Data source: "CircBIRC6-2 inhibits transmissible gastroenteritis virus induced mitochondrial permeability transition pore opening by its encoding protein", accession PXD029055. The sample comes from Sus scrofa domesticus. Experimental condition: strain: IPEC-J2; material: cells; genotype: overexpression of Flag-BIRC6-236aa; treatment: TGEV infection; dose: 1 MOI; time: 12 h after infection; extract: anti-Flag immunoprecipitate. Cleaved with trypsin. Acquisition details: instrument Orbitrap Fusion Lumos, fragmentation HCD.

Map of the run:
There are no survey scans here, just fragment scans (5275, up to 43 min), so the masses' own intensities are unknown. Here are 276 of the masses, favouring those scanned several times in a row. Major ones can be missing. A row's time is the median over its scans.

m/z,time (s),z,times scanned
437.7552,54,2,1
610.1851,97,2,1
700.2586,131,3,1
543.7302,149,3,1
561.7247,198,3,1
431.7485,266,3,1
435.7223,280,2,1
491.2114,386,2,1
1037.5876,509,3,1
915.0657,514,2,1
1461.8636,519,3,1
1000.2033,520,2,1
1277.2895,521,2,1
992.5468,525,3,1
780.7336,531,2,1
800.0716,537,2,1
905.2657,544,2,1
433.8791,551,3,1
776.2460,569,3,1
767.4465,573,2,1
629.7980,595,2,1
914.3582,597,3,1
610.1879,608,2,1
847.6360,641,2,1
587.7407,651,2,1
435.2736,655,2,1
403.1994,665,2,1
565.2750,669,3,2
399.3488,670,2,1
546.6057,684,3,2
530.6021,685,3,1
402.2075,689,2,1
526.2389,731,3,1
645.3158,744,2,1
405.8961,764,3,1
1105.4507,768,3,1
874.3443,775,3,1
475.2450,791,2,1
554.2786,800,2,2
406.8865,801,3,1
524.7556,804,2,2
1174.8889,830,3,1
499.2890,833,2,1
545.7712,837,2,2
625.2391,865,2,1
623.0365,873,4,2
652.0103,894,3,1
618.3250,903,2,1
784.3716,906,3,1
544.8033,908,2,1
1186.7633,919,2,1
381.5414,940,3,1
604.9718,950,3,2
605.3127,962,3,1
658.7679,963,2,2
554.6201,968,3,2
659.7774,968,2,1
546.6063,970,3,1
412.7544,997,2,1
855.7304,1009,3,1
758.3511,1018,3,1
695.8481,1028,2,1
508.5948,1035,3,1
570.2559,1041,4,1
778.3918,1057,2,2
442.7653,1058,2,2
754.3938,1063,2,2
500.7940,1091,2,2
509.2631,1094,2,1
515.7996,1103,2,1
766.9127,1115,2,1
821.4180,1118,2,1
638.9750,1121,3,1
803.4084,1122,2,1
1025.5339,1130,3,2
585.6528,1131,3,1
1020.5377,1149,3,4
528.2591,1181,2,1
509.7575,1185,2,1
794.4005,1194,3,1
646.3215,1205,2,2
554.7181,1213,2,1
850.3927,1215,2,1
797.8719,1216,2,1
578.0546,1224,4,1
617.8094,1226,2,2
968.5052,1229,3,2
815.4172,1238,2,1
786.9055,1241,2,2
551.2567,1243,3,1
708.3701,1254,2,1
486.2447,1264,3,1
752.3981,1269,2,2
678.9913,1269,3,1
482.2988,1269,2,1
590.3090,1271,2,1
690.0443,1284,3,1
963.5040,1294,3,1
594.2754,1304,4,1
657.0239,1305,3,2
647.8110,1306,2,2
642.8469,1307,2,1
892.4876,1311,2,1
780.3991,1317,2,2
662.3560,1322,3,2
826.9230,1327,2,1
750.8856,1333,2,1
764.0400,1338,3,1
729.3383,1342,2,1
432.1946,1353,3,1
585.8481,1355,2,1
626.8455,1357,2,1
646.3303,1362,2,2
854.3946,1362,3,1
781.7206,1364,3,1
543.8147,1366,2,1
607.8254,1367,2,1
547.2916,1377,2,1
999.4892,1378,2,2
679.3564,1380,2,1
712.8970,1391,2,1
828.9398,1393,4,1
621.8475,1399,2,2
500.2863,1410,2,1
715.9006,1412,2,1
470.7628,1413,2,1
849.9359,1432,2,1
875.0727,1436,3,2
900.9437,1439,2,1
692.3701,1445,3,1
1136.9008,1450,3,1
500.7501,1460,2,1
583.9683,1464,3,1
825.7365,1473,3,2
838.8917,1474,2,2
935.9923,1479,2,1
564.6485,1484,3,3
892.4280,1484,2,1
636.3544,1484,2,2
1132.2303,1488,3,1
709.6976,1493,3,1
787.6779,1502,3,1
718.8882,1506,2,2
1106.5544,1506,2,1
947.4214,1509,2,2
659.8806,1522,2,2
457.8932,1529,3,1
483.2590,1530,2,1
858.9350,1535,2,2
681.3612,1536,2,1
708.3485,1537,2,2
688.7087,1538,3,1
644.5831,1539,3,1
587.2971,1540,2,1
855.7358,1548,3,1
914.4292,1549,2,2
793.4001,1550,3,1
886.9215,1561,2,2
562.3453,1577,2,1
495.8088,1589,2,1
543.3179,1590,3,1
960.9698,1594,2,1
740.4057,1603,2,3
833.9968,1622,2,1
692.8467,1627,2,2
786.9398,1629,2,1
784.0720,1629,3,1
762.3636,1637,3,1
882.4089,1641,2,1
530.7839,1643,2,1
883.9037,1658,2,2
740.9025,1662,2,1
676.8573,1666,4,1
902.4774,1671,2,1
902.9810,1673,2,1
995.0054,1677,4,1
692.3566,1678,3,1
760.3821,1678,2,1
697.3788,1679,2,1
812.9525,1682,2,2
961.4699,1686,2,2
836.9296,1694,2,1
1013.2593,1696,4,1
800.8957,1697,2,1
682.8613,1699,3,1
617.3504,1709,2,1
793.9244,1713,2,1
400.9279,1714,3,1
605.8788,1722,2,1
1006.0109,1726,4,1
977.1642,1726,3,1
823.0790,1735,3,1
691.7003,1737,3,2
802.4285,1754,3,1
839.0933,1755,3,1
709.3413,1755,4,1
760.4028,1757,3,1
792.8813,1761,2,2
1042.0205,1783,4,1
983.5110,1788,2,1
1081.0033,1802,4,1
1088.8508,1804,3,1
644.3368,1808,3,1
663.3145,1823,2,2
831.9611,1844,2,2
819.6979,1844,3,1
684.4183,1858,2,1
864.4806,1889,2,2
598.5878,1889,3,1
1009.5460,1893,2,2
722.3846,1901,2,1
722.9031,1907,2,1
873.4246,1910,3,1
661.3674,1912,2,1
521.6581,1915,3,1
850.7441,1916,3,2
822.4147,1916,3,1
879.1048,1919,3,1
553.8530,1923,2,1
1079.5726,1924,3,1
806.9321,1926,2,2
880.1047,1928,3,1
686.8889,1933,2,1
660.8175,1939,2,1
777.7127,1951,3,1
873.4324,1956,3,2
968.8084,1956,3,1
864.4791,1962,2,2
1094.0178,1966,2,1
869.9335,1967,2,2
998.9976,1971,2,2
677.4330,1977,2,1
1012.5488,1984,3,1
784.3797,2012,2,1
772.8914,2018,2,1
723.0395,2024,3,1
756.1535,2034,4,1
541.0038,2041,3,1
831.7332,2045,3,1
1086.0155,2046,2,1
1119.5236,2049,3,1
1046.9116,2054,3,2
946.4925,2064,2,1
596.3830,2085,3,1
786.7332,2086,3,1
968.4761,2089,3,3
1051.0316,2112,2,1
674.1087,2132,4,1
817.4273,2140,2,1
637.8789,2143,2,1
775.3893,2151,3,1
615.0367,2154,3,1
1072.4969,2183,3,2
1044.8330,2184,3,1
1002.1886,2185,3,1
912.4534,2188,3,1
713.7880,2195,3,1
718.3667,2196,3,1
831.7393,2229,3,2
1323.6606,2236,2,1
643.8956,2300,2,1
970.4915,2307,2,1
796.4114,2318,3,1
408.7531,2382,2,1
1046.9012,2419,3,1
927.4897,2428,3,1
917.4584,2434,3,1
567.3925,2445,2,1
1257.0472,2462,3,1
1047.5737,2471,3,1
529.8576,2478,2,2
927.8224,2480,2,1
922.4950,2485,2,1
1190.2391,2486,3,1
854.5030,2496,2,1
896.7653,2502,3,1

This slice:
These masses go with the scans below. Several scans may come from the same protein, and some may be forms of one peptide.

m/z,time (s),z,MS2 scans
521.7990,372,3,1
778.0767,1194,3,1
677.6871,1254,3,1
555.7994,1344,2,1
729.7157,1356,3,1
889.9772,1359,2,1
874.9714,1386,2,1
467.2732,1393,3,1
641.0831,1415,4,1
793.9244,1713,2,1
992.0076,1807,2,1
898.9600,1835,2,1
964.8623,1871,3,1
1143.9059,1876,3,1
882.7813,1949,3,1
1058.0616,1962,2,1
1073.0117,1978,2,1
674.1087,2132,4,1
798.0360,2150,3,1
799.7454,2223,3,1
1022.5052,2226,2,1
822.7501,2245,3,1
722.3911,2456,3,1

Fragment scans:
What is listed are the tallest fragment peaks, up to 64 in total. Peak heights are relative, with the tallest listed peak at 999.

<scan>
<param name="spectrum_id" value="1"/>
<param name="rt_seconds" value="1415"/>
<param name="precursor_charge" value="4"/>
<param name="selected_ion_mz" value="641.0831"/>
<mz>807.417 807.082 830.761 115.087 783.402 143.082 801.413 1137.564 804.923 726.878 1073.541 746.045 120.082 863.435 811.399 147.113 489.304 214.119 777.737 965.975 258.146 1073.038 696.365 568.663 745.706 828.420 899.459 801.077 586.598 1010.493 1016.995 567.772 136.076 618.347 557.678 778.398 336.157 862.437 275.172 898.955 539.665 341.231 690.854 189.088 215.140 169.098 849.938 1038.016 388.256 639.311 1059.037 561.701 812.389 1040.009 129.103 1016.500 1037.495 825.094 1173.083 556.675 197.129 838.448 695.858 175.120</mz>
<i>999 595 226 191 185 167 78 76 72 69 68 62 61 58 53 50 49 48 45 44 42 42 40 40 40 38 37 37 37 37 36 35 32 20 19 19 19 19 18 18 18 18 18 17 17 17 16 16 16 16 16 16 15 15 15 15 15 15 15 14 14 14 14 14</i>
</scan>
Fragment assignments:
a2 115.087
immonium F 120.082
y1-H2O 129.103
b2 143.082
y1 147.113
internal-TL-H2O 197.129
b3 214.119
internal-TL 215.140
y2-NH3 258.146
y2 275.172
internal-ALR 341.231
y3 388.256
y4 489.304
y5 618.347
y12 2+ 726.878
y19 3+ 745.706
y19 3+ iso1 746.045
y20 3+ 783.402
y14 2+ 804.923
y21 3+ 807.082
y21 3+ iso1 807.417
y22 3+ 830.761
b8 838.448
y15 2+ 862.437
b16 2+ 863.435
b17 2+ 898.955
b17 2+ iso1 899.459
b10 1010.493
y18 2+ 1040.009
Peptide: AAALRPEEDGVFRPSEAFETLQK (confidence 99%)
Protein: Cytoskeleton-associated protein 4 (A0A480YZR2)

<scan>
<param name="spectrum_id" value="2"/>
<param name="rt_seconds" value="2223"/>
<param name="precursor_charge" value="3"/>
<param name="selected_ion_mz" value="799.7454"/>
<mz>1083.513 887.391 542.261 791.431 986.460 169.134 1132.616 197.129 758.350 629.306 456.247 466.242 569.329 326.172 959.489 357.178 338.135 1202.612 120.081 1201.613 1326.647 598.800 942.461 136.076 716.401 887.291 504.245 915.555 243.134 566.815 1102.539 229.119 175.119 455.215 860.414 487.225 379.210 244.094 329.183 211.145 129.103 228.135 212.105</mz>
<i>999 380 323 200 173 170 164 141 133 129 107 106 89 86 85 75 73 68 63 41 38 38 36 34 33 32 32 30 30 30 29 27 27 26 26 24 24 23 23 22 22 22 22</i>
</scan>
Fragment assignments:
immonium F 120.081
immonium Y 136.076
internal-PV-CO 169.134
y1 175.119
internal-PV 197.129
internal-IP 211.145
b3 228.135
internal-VE 229.119
internal-EL 243.134
internal-NE 244.094
internal-PVE 326.172
a4 329.183
b4 357.178
y3 379.210
internal-PVEE 455.215
b5 456.247
y4 466.242
internal-LFNE 504.245
y9 2+ 542.261
b6 569.329
y10 2+ 598.800
y5 629.306
b7 716.401
y6 758.350
y7 887.391
b9-NH3 942.461
b9 959.489
y8 986.460
y9 1083.513
b11 1201.613
Peptide: AGVEVLFNELEIPVEEYSFGR (confidence 99%)
Protein: Unconventional myosin-Ib (A0A8D0WT67)

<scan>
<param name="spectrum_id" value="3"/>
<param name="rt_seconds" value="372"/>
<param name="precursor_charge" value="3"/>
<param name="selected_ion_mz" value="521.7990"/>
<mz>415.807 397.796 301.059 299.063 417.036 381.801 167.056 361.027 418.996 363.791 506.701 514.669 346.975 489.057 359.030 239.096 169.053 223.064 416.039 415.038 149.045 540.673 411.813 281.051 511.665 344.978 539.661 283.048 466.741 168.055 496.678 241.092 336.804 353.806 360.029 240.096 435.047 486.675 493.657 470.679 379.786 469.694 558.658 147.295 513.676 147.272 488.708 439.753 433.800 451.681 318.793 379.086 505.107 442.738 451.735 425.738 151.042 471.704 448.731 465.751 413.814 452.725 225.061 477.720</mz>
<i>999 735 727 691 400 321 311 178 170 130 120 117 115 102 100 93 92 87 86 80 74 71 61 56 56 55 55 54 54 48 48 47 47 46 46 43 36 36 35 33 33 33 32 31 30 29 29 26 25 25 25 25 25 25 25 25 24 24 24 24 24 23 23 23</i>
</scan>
Fragment assignments: no assignments
Peptide: no peptide assigned

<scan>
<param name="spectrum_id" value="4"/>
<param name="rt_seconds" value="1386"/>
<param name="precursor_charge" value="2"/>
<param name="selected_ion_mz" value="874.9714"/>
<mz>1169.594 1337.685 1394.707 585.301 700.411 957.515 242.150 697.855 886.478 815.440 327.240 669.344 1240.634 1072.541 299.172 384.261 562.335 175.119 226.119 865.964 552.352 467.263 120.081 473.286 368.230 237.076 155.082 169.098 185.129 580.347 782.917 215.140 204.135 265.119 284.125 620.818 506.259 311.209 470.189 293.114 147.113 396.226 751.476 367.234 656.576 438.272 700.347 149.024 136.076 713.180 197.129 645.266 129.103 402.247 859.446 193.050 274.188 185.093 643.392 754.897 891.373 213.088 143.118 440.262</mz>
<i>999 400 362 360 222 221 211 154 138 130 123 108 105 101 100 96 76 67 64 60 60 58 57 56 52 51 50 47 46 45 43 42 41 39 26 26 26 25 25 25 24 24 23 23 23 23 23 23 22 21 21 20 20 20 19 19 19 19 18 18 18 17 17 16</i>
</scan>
Fragment assignments:
internal-GP 155.082
internal-PA 169.098
y1 175.119
internal-PD-CO 185.093
b2 185.129
internal-PD 213.088
internal-GPA 226.119
b3 242.150
y2 274.188
internal-APD 284.125
internal-AGLG 299.172
y4 402.247
internal-PDAAD 470.189
y5 473.286
a7 552.352
b7-H2O 562.335
b7 580.347
y13 2+ 585.301
y14 2+ 620.818
y7 643.392
y15 2+ 669.344
y16 2+ 697.855
y8 700.411
y18 2+ 782.917
y9 815.440
parent-H2O 2+ 865.964
y10 886.478
y11 957.515
y12 1072.541
y13 1169.594
y14 1240.634
y15 1337.685
y16 1394.707
Peptide: LAGLGPAPDAADGGLAGAVR (confidence 99%)
Protein: Cytoskeleton-associated protein 4 (A0A480YZR2)

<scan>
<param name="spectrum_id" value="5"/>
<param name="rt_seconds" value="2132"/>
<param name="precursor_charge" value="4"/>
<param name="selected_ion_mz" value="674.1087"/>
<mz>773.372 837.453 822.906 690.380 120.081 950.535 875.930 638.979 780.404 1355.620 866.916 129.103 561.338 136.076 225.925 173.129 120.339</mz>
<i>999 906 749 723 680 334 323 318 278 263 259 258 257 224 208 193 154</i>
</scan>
Fragment assignments:
immonium F 120.081
y5 561.338
y6 690.380
b14 2+ 773.372
b15 2+ 822.906
y7 837.453
y8 950.535
Peptide: VKEDEDDKTVSDLAVVLFETATLR (confidence 90%)
Protein: Endoplasmin (HSP90B1, Q29092)

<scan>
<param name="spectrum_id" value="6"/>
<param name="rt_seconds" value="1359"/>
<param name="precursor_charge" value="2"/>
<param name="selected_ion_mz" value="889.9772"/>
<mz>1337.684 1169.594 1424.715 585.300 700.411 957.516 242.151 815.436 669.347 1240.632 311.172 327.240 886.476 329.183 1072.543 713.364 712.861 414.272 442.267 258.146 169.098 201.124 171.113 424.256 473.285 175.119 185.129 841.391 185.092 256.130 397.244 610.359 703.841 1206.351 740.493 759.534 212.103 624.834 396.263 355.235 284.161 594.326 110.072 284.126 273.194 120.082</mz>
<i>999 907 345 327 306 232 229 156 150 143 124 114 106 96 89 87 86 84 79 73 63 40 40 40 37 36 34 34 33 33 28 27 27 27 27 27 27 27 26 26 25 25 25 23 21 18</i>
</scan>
Fragment assignments:
internal-PA 169.098
internal-GL 171.113
y1 175.119
internal-SP 185.092
b2 185.129
internal-LS 201.124
b3 242.151
internal-SPA 256.130
internal-GLS 258.146
internal-APD 284.126
a4 327.240
internal-AGLS 329.183
b4 355.235
a5 414.272
b5-H2O 424.256
b5 442.267
y5 473.285
y13 2+ 585.300
b7 610.359
y15 2+ 669.347
y8 700.411
y16 2+ 712.861
y16 2+ iso1 713.364
y9 815.436
y10 886.476
y11 957.516
y12 1072.543
y13 1169.594
y14 1240.632
y15 1337.684
y16 1424.715
Peptide: LAGLSPAPDAADGGLAGAVR (confidence 99%)
Protein: a variant or close relative of Cytoskeleton-associated protein 4 (A0A480YZR2)

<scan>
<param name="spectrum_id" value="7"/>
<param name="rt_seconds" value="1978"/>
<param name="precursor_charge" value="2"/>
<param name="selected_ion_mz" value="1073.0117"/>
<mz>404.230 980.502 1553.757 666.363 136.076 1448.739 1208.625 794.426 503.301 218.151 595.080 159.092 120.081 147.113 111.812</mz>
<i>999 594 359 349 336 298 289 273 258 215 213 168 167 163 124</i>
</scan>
Fragment assignments:
immonium Y 136.076
y1 147.113
immonium W 159.092
y2 218.151
y3 404.230
y4 503.301
y5 666.363
y6 794.426
y7 980.502
y9 1208.625
Peptide: SGLDGYSQEDLWQYVWAK (confidence 90%)
Protein: Collagen alpha-1(XVII) chain (COL17A1, A0A8D1XJB9)

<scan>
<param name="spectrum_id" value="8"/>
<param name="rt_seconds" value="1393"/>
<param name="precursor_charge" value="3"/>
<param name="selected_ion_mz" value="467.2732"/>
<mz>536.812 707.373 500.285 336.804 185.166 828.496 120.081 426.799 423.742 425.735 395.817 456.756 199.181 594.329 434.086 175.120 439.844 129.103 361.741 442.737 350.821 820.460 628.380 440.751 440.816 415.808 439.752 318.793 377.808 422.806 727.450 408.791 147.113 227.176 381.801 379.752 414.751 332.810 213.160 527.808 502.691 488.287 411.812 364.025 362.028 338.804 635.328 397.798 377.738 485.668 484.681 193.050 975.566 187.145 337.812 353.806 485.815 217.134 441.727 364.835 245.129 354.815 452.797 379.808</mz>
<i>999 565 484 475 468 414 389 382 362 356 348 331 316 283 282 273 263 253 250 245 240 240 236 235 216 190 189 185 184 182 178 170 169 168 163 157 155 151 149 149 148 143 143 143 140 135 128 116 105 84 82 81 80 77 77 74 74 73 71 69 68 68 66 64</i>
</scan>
Fragment assignments:
immonium F 120.081
y1 175.120
a2 185.166
b2 213.160
y7 2+ 414.751
y8 2+ 488.287
y4 500.285
y9-H2O 2+ 527.808
y9 2+ 536.812
y10 2+ 594.329
y5 628.380
y6 727.450
y7 828.496
y8 975.566
Peptide: VLDPFTVKPLDR (confidence 99%)
Protein: Transketolase (TKT, A0A8D2BKD7)

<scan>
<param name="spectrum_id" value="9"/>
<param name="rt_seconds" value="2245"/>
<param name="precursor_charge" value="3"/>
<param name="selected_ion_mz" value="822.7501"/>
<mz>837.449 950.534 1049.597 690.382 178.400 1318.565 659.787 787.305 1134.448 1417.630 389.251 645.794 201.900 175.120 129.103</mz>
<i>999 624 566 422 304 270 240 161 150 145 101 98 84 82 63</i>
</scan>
Against scan 5, this peptide measures about 227.18 Da lighter. Recurring here: that scan's y6, y7 and y8. Moved by the same mass, divided by the ion's charge: that scan's b14 2+ to 659.787 (b12 2+ here).
Fragment assignments:
y1 175.120
y3 389.251
b12 2+ 659.787
y6 690.382
y7 837.449
y8 950.534
y9 1049.597
b10 1134.448
b12 1318.565
b13 1417.630
Peptide: EDEDDKTVSDLAVVLFETATLR (confidence 90%)
Protein: Endoplasmin (HSP90B1, Q29092)

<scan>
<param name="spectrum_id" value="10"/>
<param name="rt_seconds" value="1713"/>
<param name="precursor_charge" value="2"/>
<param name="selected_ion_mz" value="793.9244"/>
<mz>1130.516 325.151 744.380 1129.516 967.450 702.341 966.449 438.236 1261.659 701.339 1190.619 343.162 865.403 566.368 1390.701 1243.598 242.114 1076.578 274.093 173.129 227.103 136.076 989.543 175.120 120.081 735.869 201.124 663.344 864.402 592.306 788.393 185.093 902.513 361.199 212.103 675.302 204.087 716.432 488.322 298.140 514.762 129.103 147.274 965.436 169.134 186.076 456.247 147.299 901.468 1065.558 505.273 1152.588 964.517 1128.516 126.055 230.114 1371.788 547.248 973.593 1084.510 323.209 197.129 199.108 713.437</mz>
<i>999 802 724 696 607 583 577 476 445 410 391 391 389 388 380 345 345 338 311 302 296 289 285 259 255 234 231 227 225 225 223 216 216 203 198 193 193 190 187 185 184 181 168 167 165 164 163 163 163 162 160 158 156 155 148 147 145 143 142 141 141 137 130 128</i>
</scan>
Fragment assignments:
a2 169.134
y1 175.120
b2 197.129
internal-PEA 298.140
y4 488.322
y6 716.432
y13-NH3 2+ 735.869
y13 2+ 744.380
y7 902.513
b9-NH3 967.450
y8 989.543
y9 1076.578
y10 1190.619
y11 1261.659
y12 1390.701
Peptide: VPEANSSWLDTVIR (confidence 90%)
Protein: Acetyltransferase component of pyruvate dehydrogenase complex (A0A8D2A4H4)

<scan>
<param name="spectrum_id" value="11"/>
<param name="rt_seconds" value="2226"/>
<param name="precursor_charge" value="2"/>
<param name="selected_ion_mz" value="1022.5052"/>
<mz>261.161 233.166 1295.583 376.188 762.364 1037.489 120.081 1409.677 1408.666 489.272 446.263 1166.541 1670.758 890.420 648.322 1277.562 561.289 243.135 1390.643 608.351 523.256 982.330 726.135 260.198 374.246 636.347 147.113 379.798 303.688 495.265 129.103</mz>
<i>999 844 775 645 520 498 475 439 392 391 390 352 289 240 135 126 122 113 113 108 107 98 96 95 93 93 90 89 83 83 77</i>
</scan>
Fragment assignments:
immonium F 120.081
y1-H2O 129.103
y1 147.113
a2 233.166
internal-LE 243.135
y2 260.198
b2 261.161
b3 374.246
internal-FLD 376.188
y4 446.263
b4 489.272
internal-FLDF 523.256
y5 561.289
b5 636.347
y6 648.322
y7 762.364
y8 890.420
y9 1037.489
y10 1166.541
y11-H2O 1277.562
y11 1295.583
y12-H2O 1390.643
y12 1408.666
y12 iso1 1409.677
y14 1670.758
Peptide: LFLDFLEEFQNSDGEIK (confidence 99%)
Protein: DNA replication licensing factor MCM6 (A0A480KT22)

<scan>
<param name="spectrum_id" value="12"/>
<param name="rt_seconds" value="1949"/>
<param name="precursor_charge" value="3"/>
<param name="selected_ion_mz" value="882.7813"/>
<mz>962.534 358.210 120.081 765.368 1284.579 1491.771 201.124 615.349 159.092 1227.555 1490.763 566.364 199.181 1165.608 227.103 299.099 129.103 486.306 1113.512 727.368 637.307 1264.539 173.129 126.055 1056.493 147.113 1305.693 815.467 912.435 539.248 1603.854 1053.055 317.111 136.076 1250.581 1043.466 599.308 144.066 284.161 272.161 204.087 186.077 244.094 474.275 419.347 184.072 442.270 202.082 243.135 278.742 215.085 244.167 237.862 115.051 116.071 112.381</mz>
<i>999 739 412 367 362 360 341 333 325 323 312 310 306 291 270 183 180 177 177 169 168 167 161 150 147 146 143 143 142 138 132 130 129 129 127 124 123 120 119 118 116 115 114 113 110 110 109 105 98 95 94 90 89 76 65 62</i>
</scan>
Fragment assignments:
b2 115.051
immonium F 120.081
y1-H2O 129.103
y1 147.113
immonium W 159.092
internal-TV-CO 173.129
b3-H2O 184.072
internal-TV 201.124
b3 202.082
internal-PE 227.103
internal-NE 244.094
internal-TGI 272.161
b4-H2O 299.099
b4 317.111
y4 358.210
y5 486.306
internal-PETTGI 599.308
y6 615.349
y8 815.467
y9 962.534
b11 1043.466
y21 2+ 1165.608
y13 1490.763
y13 iso1 1491.771
y14 1603.854
Peptide: GGSDPETTGIQIWNEVFTVEKPGGK (confidence 90%)
Protein: Atlastin GTPase 3 (ATL3, A0A0B8RTX1)

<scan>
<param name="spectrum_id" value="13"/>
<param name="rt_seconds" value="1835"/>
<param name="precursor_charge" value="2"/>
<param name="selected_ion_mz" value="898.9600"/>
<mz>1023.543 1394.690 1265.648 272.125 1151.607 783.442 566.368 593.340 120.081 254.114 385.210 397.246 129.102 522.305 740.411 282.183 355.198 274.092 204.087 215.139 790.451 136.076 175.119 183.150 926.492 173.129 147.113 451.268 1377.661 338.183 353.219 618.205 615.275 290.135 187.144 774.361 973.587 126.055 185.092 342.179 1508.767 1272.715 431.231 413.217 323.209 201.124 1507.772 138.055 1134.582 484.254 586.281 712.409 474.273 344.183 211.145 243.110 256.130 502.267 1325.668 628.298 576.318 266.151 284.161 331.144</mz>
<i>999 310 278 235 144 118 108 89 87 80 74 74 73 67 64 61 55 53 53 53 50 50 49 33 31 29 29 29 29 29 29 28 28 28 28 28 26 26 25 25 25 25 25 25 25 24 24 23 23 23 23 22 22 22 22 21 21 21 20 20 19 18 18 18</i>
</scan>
Fragment assignments:
immonium F 120.081
immonium Y 136.076
y1 175.119
internal-TI-CO 187.144
internal-TI 215.139
internal-NQ 243.110
b3-H2O 272.125
b3 290.135
y2 338.183
internal-TIE 344.183
b4-H2O 385.210
y3 451.268
y4 522.305
y5-NH3 576.318
y5 593.340
b6-H2O 628.298
y6 740.411
b7 774.361
y7 926.492
y8 1023.543
y9-NH3 1134.582
y9 1151.607
y10 1265.648
y11-NH3 1377.661
y11 1394.690
y12 1507.772
y12 iso1 1508.767
Peptide: STTIENQPWFAAIYR (confidence 99%)
Protein: Urokinase-type plasminogen activator (PLAU, P04185)

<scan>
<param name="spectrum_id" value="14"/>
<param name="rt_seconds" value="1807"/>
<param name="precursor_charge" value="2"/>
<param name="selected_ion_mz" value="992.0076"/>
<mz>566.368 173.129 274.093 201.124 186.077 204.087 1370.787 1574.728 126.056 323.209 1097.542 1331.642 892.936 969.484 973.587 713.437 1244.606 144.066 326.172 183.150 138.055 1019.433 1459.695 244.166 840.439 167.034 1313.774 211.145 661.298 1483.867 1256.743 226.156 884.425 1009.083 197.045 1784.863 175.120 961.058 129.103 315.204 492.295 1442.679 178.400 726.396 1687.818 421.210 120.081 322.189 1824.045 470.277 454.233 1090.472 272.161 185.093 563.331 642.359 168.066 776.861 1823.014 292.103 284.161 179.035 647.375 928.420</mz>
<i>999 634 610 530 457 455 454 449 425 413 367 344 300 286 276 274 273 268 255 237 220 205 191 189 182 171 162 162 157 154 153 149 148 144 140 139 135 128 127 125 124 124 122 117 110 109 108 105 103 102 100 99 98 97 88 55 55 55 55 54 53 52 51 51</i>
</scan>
Fragment assignments:
immonium F 120.081
y1 175.120
y2 322.189
internal-PLD 326.172
internal-PLDQ 454.233
y4 492.295
y5 563.331
y6 726.396
y7 840.439
y15-NH3 2+ 884.425
y15 2+ 892.936
y8 969.484
y9 1097.542
y10 1244.606
y11 1331.642
y12-NH3 1442.679
y12 1459.695
y13 1574.728
y14 1687.818
y15 1784.863
Peptide: VVPLDQSFQENYAGIFR (confidence 99%)
Protein: Calpain-2 catalytic subunit (A0A8D1V4E1)

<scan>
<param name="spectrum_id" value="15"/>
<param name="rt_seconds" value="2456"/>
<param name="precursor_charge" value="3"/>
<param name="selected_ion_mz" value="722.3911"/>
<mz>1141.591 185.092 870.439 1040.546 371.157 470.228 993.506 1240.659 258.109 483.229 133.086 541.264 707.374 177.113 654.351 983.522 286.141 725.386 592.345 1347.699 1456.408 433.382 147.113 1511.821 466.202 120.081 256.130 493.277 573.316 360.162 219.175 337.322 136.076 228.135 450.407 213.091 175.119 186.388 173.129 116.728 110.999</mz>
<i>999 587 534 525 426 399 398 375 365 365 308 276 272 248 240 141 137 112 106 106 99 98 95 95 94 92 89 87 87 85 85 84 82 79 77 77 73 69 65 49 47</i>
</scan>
Fragment assignments:
immonium F 120.081
immonium Y 136.076
y1 147.113
b2 185.092
a3 228.135
b3 256.130
internal-AAD 258.109
internal-ADV 286.141
b4 371.157
b5 470.228
y4 493.277
b6 541.264
y5 592.345
b7 654.351
y6 707.374
b8 725.386
y7 870.439
y8 983.522
y9 1040.546
y10 1141.591
y11 1240.659
y14 1511.821
Peptide: [+42.0106]-AAADVALASLVTGLYDVQAFK (confidence 99%)
Protein: Uridine 5'-monophosphate synthase (UMPS, F1SQ55)

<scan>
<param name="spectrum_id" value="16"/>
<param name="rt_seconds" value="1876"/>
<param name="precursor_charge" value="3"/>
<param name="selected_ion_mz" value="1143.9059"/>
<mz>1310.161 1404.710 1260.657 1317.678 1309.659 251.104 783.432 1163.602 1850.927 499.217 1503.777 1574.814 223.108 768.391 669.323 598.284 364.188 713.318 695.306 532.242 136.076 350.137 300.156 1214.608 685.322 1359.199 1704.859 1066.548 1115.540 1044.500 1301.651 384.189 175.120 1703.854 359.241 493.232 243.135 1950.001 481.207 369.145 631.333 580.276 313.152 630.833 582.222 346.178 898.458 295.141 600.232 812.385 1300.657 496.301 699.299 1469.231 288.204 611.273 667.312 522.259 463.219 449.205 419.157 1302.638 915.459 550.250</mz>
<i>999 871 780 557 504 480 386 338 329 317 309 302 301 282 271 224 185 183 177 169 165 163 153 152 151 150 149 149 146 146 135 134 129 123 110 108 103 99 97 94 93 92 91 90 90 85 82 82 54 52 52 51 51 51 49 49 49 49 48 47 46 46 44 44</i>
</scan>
Fragment assignments:
immonium Y 136.076
y1 175.120
a2 223.108
internal-IE 243.135
b2 251.104
y2 288.204
internal-PSQ-H2O 295.141
internal-IEG 300.156
internal-PSQ 313.152
b3-H2O 346.178
internal-EGY 350.137
y3 359.241
b3 364.188
internal-PSQA 384.189
internal-EGYV 449.205
internal-YIEG 463.219
b4 493.232
y4 496.301
internal-PSQAD 499.217
a5 522.259
b5-H2O 532.242
b5 550.250
internal-PSQADV 598.284
y11 2+ 630.833
y11 2+ iso1 631.333
a6 685.322
b6-H2O 695.306
b6 713.318
y6 783.432
b7 812.385
y7 898.458
y9 1066.548
y10 1163.602
y11 1260.657
y12-NH3 1300.657
y25 2+ 1309.659
y25 2+ iso1 1310.161
y12 1317.678
y26 2+ 1359.199
y13 1404.710
y28 2+ 1469.231
y14 1503.777
y15 1574.814
y16 1703.854
y16 iso1 1704.859
y17 1850.927
y18 1950.001
Peptide: SYIEGYVPSQADVAVFEAVSGPPPADLC[+71.0371]HALR (confidence 75%)
Protein: Elongation factor 1-beta (EEF1B, P29412), if the peptide is right

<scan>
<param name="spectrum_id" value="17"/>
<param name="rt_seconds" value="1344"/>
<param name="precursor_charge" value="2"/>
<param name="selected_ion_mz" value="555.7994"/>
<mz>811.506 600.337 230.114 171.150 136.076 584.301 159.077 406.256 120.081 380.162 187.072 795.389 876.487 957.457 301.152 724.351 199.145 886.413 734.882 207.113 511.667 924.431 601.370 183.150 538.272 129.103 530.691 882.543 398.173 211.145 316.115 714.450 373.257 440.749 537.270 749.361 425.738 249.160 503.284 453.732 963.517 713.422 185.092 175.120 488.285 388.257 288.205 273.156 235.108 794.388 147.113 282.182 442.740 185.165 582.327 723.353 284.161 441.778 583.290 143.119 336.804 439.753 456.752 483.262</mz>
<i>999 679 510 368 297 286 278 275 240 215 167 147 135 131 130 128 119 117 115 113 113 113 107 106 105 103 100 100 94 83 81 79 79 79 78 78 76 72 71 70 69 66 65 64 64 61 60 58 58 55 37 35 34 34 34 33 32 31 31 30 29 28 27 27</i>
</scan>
Fragment assignments:
immonium F 120.081
y1-H2O 129.103
immonium Y 136.076
y1 147.113
a2 207.113
b2 235.108
internal-LPA 282.182
b3-H2O 380.162
b3 398.173
y6-H2O 582.327
y6 600.337
y7 713.422
y8 876.487
Peptide: SFYLDLPAGK (confidence 55%)
Protein: DBF4-type domain-containing protein (A0A8D1R3V7), if the peptide is right
Probable co-eluting peptide: TGAAPIIDVVR [z=2] - b2 159.077, y1 175.120, b3 230.114, b4 301.152, y3 373.257, y4 488.285, y5 601.370, y6 714.450, y7 811.506, y8 882.543

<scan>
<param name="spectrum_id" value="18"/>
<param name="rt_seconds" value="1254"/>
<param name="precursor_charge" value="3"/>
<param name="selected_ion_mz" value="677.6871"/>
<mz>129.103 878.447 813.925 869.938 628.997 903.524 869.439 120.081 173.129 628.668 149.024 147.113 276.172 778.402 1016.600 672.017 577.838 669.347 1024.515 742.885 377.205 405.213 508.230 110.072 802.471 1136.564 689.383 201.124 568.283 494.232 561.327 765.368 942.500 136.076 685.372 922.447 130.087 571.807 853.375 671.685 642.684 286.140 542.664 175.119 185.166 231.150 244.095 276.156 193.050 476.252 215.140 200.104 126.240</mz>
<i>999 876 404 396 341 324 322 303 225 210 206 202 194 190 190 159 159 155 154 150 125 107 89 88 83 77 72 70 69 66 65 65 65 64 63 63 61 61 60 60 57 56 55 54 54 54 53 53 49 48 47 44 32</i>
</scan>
Fragment assignments:
immonium H 110.072
immonium F 120.081
y1-H2O 129.103
y1-NH3 130.087
y1 147.113
internal-QA 200.104
internal-LT 215.140
y2 276.156
b2 276.172
y3 377.205
b3 405.213
b4 476.252
b9 2+ 508.230
y5 561.327
y17 3+ 628.668
y17 3+ iso1 628.997
parent-H2O 3+ 671.685
parent-NH3 3+ 672.017
y12 2+ 685.372
y6 689.383
y13 2+ 742.885
y14 2+ 778.402
y7 802.471
y15 2+ 813.925
b16-H2O 2+ 869.439
b16-NH3 2+ 869.938
b16 2+ 878.447
y8 903.524
y17 2+ 942.500
y9 1016.600
Peptide: FKEAADSEHLTLQALTEK (confidence 99%)
Protein: Cytoskeleton-associated protein 4 (A0A480YZR2)

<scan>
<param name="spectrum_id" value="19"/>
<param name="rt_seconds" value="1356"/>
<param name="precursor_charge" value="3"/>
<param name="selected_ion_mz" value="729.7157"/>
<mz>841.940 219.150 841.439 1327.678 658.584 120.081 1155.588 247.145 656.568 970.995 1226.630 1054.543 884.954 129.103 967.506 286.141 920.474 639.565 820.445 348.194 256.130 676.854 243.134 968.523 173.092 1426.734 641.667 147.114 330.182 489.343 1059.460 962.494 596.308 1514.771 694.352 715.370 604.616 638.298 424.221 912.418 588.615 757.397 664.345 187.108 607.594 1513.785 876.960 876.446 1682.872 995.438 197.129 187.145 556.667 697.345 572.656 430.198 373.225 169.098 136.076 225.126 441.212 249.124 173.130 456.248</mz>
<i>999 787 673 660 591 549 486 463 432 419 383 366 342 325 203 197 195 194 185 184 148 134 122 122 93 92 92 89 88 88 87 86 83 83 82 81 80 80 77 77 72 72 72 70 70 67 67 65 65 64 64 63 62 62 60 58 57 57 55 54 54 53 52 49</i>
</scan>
Fragment assignments:
immonium F 120.081
y1-H2O 129.103
y1 147.114
internal-PA 169.098
internal-TA 173.092
internal-SV 187.108
a2 219.150
b2 247.145
internal-FT 249.124
internal-ASP 256.130
b3-H2O 330.182
b3 348.194
internal-PASVT 456.248
y4 489.343
y12 2+ 664.345
y14 2+ 757.397
y7 820.445
y16 2+ 841.439
y16 2+ iso1 841.940
y17-NH3 2+ 876.446
y17 2+ 884.954
y18 2+ 920.474
y19-NH3 2+ 962.494
y8 967.506
y19 2+ 970.995
y9 1054.543
y10 1155.588
y11 1226.630
y12 1327.678
y13 1426.734
y14 1513.785
Peptide: VFTASPASVTATSFSEDTLKK (confidence 99%)
Protein: Collagen alpha-1(XVII) chain (COL17A1, A0A8D1XJB9)

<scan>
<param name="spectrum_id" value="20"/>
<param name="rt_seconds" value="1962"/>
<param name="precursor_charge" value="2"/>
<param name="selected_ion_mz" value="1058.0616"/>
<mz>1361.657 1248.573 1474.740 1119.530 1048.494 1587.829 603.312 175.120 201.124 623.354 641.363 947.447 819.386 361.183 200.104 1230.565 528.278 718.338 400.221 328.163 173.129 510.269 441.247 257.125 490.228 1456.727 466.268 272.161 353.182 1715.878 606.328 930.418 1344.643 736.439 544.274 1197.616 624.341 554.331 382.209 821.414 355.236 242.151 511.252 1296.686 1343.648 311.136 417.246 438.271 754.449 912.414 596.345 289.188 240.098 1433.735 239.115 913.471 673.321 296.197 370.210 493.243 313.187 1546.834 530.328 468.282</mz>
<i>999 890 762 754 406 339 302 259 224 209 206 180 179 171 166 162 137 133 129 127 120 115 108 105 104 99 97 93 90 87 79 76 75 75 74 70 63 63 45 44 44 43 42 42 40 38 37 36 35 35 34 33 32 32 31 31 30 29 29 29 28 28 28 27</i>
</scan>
Fragment assignments:
a2 173.129
y1 175.120
internal-AQ 200.104
b2 201.124
internal-QL 242.151
internal-QQ 257.125
b3 272.161
internal-LAQ 313.187
internal-AQQ 328.163
internal-QLL 355.236
y3 361.183
internal-QQL 370.210
b4-H2O 382.209
b4 400.221
internal-LAQQ 441.247
y4 490.228
b5-H2O 510.269
b5-NH3 511.252
b5 528.278
y5 603.312
b6-H2O 623.354
b6-NH3 624.341
b6 641.363
y6 718.338
b7-H2O 736.439
b7 754.449
y7 819.386
y16-H2O 2+ 913.471
y8-NH3 930.418
y8 947.447
y9 1048.494
y10 1119.530
y11-H2O 1230.565
y11 1248.573
y12-H2O 1343.648
y12-NH3 1344.643
y12 1361.657
y13-H2O 1456.727
y13 1474.740
y14 1587.829
y15 1715.878
Peptide: SLAQQLLLEATQTDLEADR (confidence 99%)
Protein: Laminin subunit gamma-2 (LAMC2, A0A4X1TYB6)

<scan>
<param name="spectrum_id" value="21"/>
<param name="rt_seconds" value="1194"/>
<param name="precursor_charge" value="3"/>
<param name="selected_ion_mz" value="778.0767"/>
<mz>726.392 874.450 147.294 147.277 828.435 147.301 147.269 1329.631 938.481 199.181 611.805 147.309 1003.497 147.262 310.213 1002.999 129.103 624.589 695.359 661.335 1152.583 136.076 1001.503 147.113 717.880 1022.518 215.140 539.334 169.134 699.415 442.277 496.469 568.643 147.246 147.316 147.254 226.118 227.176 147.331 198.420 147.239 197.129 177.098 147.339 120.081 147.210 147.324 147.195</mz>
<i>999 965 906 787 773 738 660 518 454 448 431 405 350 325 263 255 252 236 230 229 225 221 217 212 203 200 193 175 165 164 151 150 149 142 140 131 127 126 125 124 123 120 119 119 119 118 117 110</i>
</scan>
Fragment assignments:
b2-H2O 197.129
b2 215.140
internal-PGA 226.118
b3-H2O 310.213
y13 2+ 611.805
y14 2+ 661.335
y15 2+ 717.880
y9 828.435
y18 2+ 874.450
y19 2+ 938.481
y20 2+ 1002.999
y20 2+ iso1 1003.497
y11 1022.518
Peptide: LTLEQGQQLVAEGHPGASQAAAR (confidence 90%)
Protein: Spectrin beta chain (SPTBN2, A0A8D1KDE9)

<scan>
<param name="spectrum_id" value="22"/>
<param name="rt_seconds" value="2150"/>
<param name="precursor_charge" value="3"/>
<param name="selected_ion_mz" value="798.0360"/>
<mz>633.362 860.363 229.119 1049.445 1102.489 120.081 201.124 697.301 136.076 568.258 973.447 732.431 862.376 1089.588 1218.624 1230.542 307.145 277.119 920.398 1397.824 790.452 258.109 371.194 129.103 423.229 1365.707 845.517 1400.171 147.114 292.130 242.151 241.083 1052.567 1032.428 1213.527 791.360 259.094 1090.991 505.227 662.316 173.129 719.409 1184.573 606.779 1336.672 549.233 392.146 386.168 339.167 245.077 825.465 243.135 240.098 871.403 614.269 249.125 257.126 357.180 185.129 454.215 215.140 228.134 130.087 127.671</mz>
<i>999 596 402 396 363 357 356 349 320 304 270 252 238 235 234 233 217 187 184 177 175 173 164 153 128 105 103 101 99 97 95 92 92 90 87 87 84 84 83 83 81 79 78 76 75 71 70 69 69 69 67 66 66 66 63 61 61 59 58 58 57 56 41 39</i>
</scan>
Fragment assignments:
immonium F 120.081
y1-H2O 129.103
y1-NH3 130.087
immonium Y 136.076
y1 147.114
internal-EL-CO 215.140
internal-QE-H2O 240.098
internal-EE-H2O 241.083
internal-IQ 242.151
internal-EL 243.135
internal-QQ 257.126
internal-QE 258.109
internal-EE 259.094
b2 292.130
y2 307.145
internal-QEL 371.194
internal-QQE 386.168
y3 454.215
b4 549.233
y4 568.258
y9-H2O 2+ 606.779
b5 662.316
y5 697.301
b6 791.360
y6 860.363
b7 920.398
y7 973.447
b8-NH3 1032.428
b8 1049.445
y8 1102.489
y9-NH3 1213.527
y9 1230.542
Peptide: YQQELEEEIQELYENFC[+57.0215]K (confidence 99%)
Protein: Atlastin GTPase 3 (ATL3, A0A0B8RTX1)

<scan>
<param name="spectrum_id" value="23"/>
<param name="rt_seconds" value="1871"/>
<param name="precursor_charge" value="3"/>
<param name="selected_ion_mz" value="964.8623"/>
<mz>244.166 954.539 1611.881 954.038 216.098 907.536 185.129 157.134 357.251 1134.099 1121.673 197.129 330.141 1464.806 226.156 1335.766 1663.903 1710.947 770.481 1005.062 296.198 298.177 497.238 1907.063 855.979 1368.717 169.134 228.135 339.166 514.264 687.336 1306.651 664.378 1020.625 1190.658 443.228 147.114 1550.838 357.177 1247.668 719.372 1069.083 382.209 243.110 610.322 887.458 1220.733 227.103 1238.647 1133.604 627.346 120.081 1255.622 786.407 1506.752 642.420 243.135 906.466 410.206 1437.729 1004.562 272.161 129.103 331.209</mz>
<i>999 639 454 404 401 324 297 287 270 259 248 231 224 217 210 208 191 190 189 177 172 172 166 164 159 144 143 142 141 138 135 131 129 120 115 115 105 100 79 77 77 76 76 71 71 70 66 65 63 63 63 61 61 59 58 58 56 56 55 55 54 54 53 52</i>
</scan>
Fragment assignments:
immonium F 120.081
y1-H2O 129.103
y1 147.114
a2 157.134
internal-PV-CO 169.134
b2 185.129
internal-PV 197.129
internal-SQ 216.098
y2-H2O 226.156
internal-NL 228.135
internal-QN 243.110
internal-LE 243.135
y2 244.166
b3 272.161
internal-PVV 296.198
internal-TPV 298.177
internal-SQN 330.141
internal-NLE-H2O 339.166
internal-NLE 357.177
y3 357.251
b4-H2O 382.209
internal-LSQN 443.228
b5-NH3 497.238
b5 514.264
b6-NH3 610.322
b6 627.346
y6 642.420
internal-PVVFED 687.336
y7 770.481
y15 2+ 855.979
y8 907.536
y17 2+ 954.038
y17 2+ iso1 954.539
y18 2+ 1004.562
y9 1020.625
y19 2+ 1069.083
y10 1121.673
y20 2+ 1133.604
y11 1220.733
y22-NH3 2+ 1238.647
y12 1335.766
y13 1464.806
y14 1611.881
y15 1710.947
y17 1907.063
Peptide: ALSQNLEETPVVFEDVTLHQATILPK (confidence 90%)
Protein: Fatty acid synthase (A0A4X1U8L3)

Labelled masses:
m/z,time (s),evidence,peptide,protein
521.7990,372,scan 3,not assigned,-
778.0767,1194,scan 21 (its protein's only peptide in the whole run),LTLEQGQQLVAEGHPGASQAAAR,SPTBN2 (rests on one peptide)
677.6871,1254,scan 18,FKEAADSEHLTLQALTEK,Cytoskeleton-associated protein 4 (A0A480YZR2)
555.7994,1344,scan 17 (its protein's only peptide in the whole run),SFYLDLPAGK (uncertain),"DBF4-type domain-containing protein (A0A8D1R3V7), if the peptide is right (rests on one peptide)"
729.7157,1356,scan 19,VFTASPASVTATSFSEDTLKK,COL17A1
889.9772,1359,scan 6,LAGLSPAPDAADGGLAGAVR,a variant or close relative of Cytoskeleton-associated protein 4 (A0A480YZR2)
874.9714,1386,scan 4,LAGLGPAPDAADGGLAGAVR,Cytoskeleton-associated protein 4 (A0A480YZR2)
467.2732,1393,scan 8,VLDPFTVKPLDR,TKT
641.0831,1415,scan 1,AAALRPEEDGVFRPSEAFETLQK,Cytoskeleton-associated protein 4 (A0A480YZR2)
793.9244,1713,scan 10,VPEANSSWLDTVIR,Acetyltransferase component of pyruvate dehydrogenase complex (A0A8D2A4H4)
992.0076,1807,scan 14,VVPLDQSFQENYAGIFR,Calpain-2 catalytic subunit (A0A8D1V4E1)
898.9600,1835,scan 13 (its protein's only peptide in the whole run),STTIENQPWFAAIYR,PLAU (rests on one peptide)
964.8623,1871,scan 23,ALSQNLEETPVVFEDVTLHQATILPK,Fatty acid synthase (A0A4X1U8L3)
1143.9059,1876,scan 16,SYIEGYVPSQADVAVFEAVSGPPPADLC[+71.0371]HALR (uncertain),"EEF1B, if the peptide is right"
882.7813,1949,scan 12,GGSDPETTGIQIWNEVFTVEKPGGK,ATL3
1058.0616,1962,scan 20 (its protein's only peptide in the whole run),SLAQQLLLEATQTDLEADR,LAMC2 (rests on one peptide)
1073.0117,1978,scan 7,SGLDGYSQEDLWQYVWAK,COL17A1
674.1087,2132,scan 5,VKEDEDDKTVSDLAVVLFETATLR,HSP90B1
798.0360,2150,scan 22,YQQELEEEIQELYENFC[+57.0215]K,ATL3
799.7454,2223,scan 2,AGVEVLFNELEIPVEEYSFGR,Unconventional myosin-Ib (A0A8D0WT67)
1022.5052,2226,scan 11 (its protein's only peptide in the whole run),LFLDFLEEFQNSDGEIK,DNA replication licensing factor MCM6 (A0A480KT22) (rests on one peptide)
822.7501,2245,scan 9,EDEDDKTVSDLAVVLFETATLR,HSP90B1
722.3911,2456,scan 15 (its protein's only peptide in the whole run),[+42.0106]-AAADVALASLVTGLYDVQAFK,UMPS (rests on one peptide)

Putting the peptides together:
- Scans 1, 4, 6 and 18: 4 peptides of Cytoskeleton-associated protein 4 (A0A480YZR2) or of its close relatives.
- Scans 5 and 9: 2 peptides of Endoplasmin (HSP90B1, Q29092). These scans cover residues 701-724 of its 804 residues.
- Scans 7 and 19: 2 peptides of Collagen alpha-1(XVII) chain (COL17A1, A0A8D1XJB9). These scans cover residues 393-413 and 568-585 of its 1516 residues.
- Scans 12 and 22: 2 peptides of Atlastin GTPase 3 (ATL3, A0A0B8RTX1). These scans cover residues 110-134 and 413-430 of its 541 residues.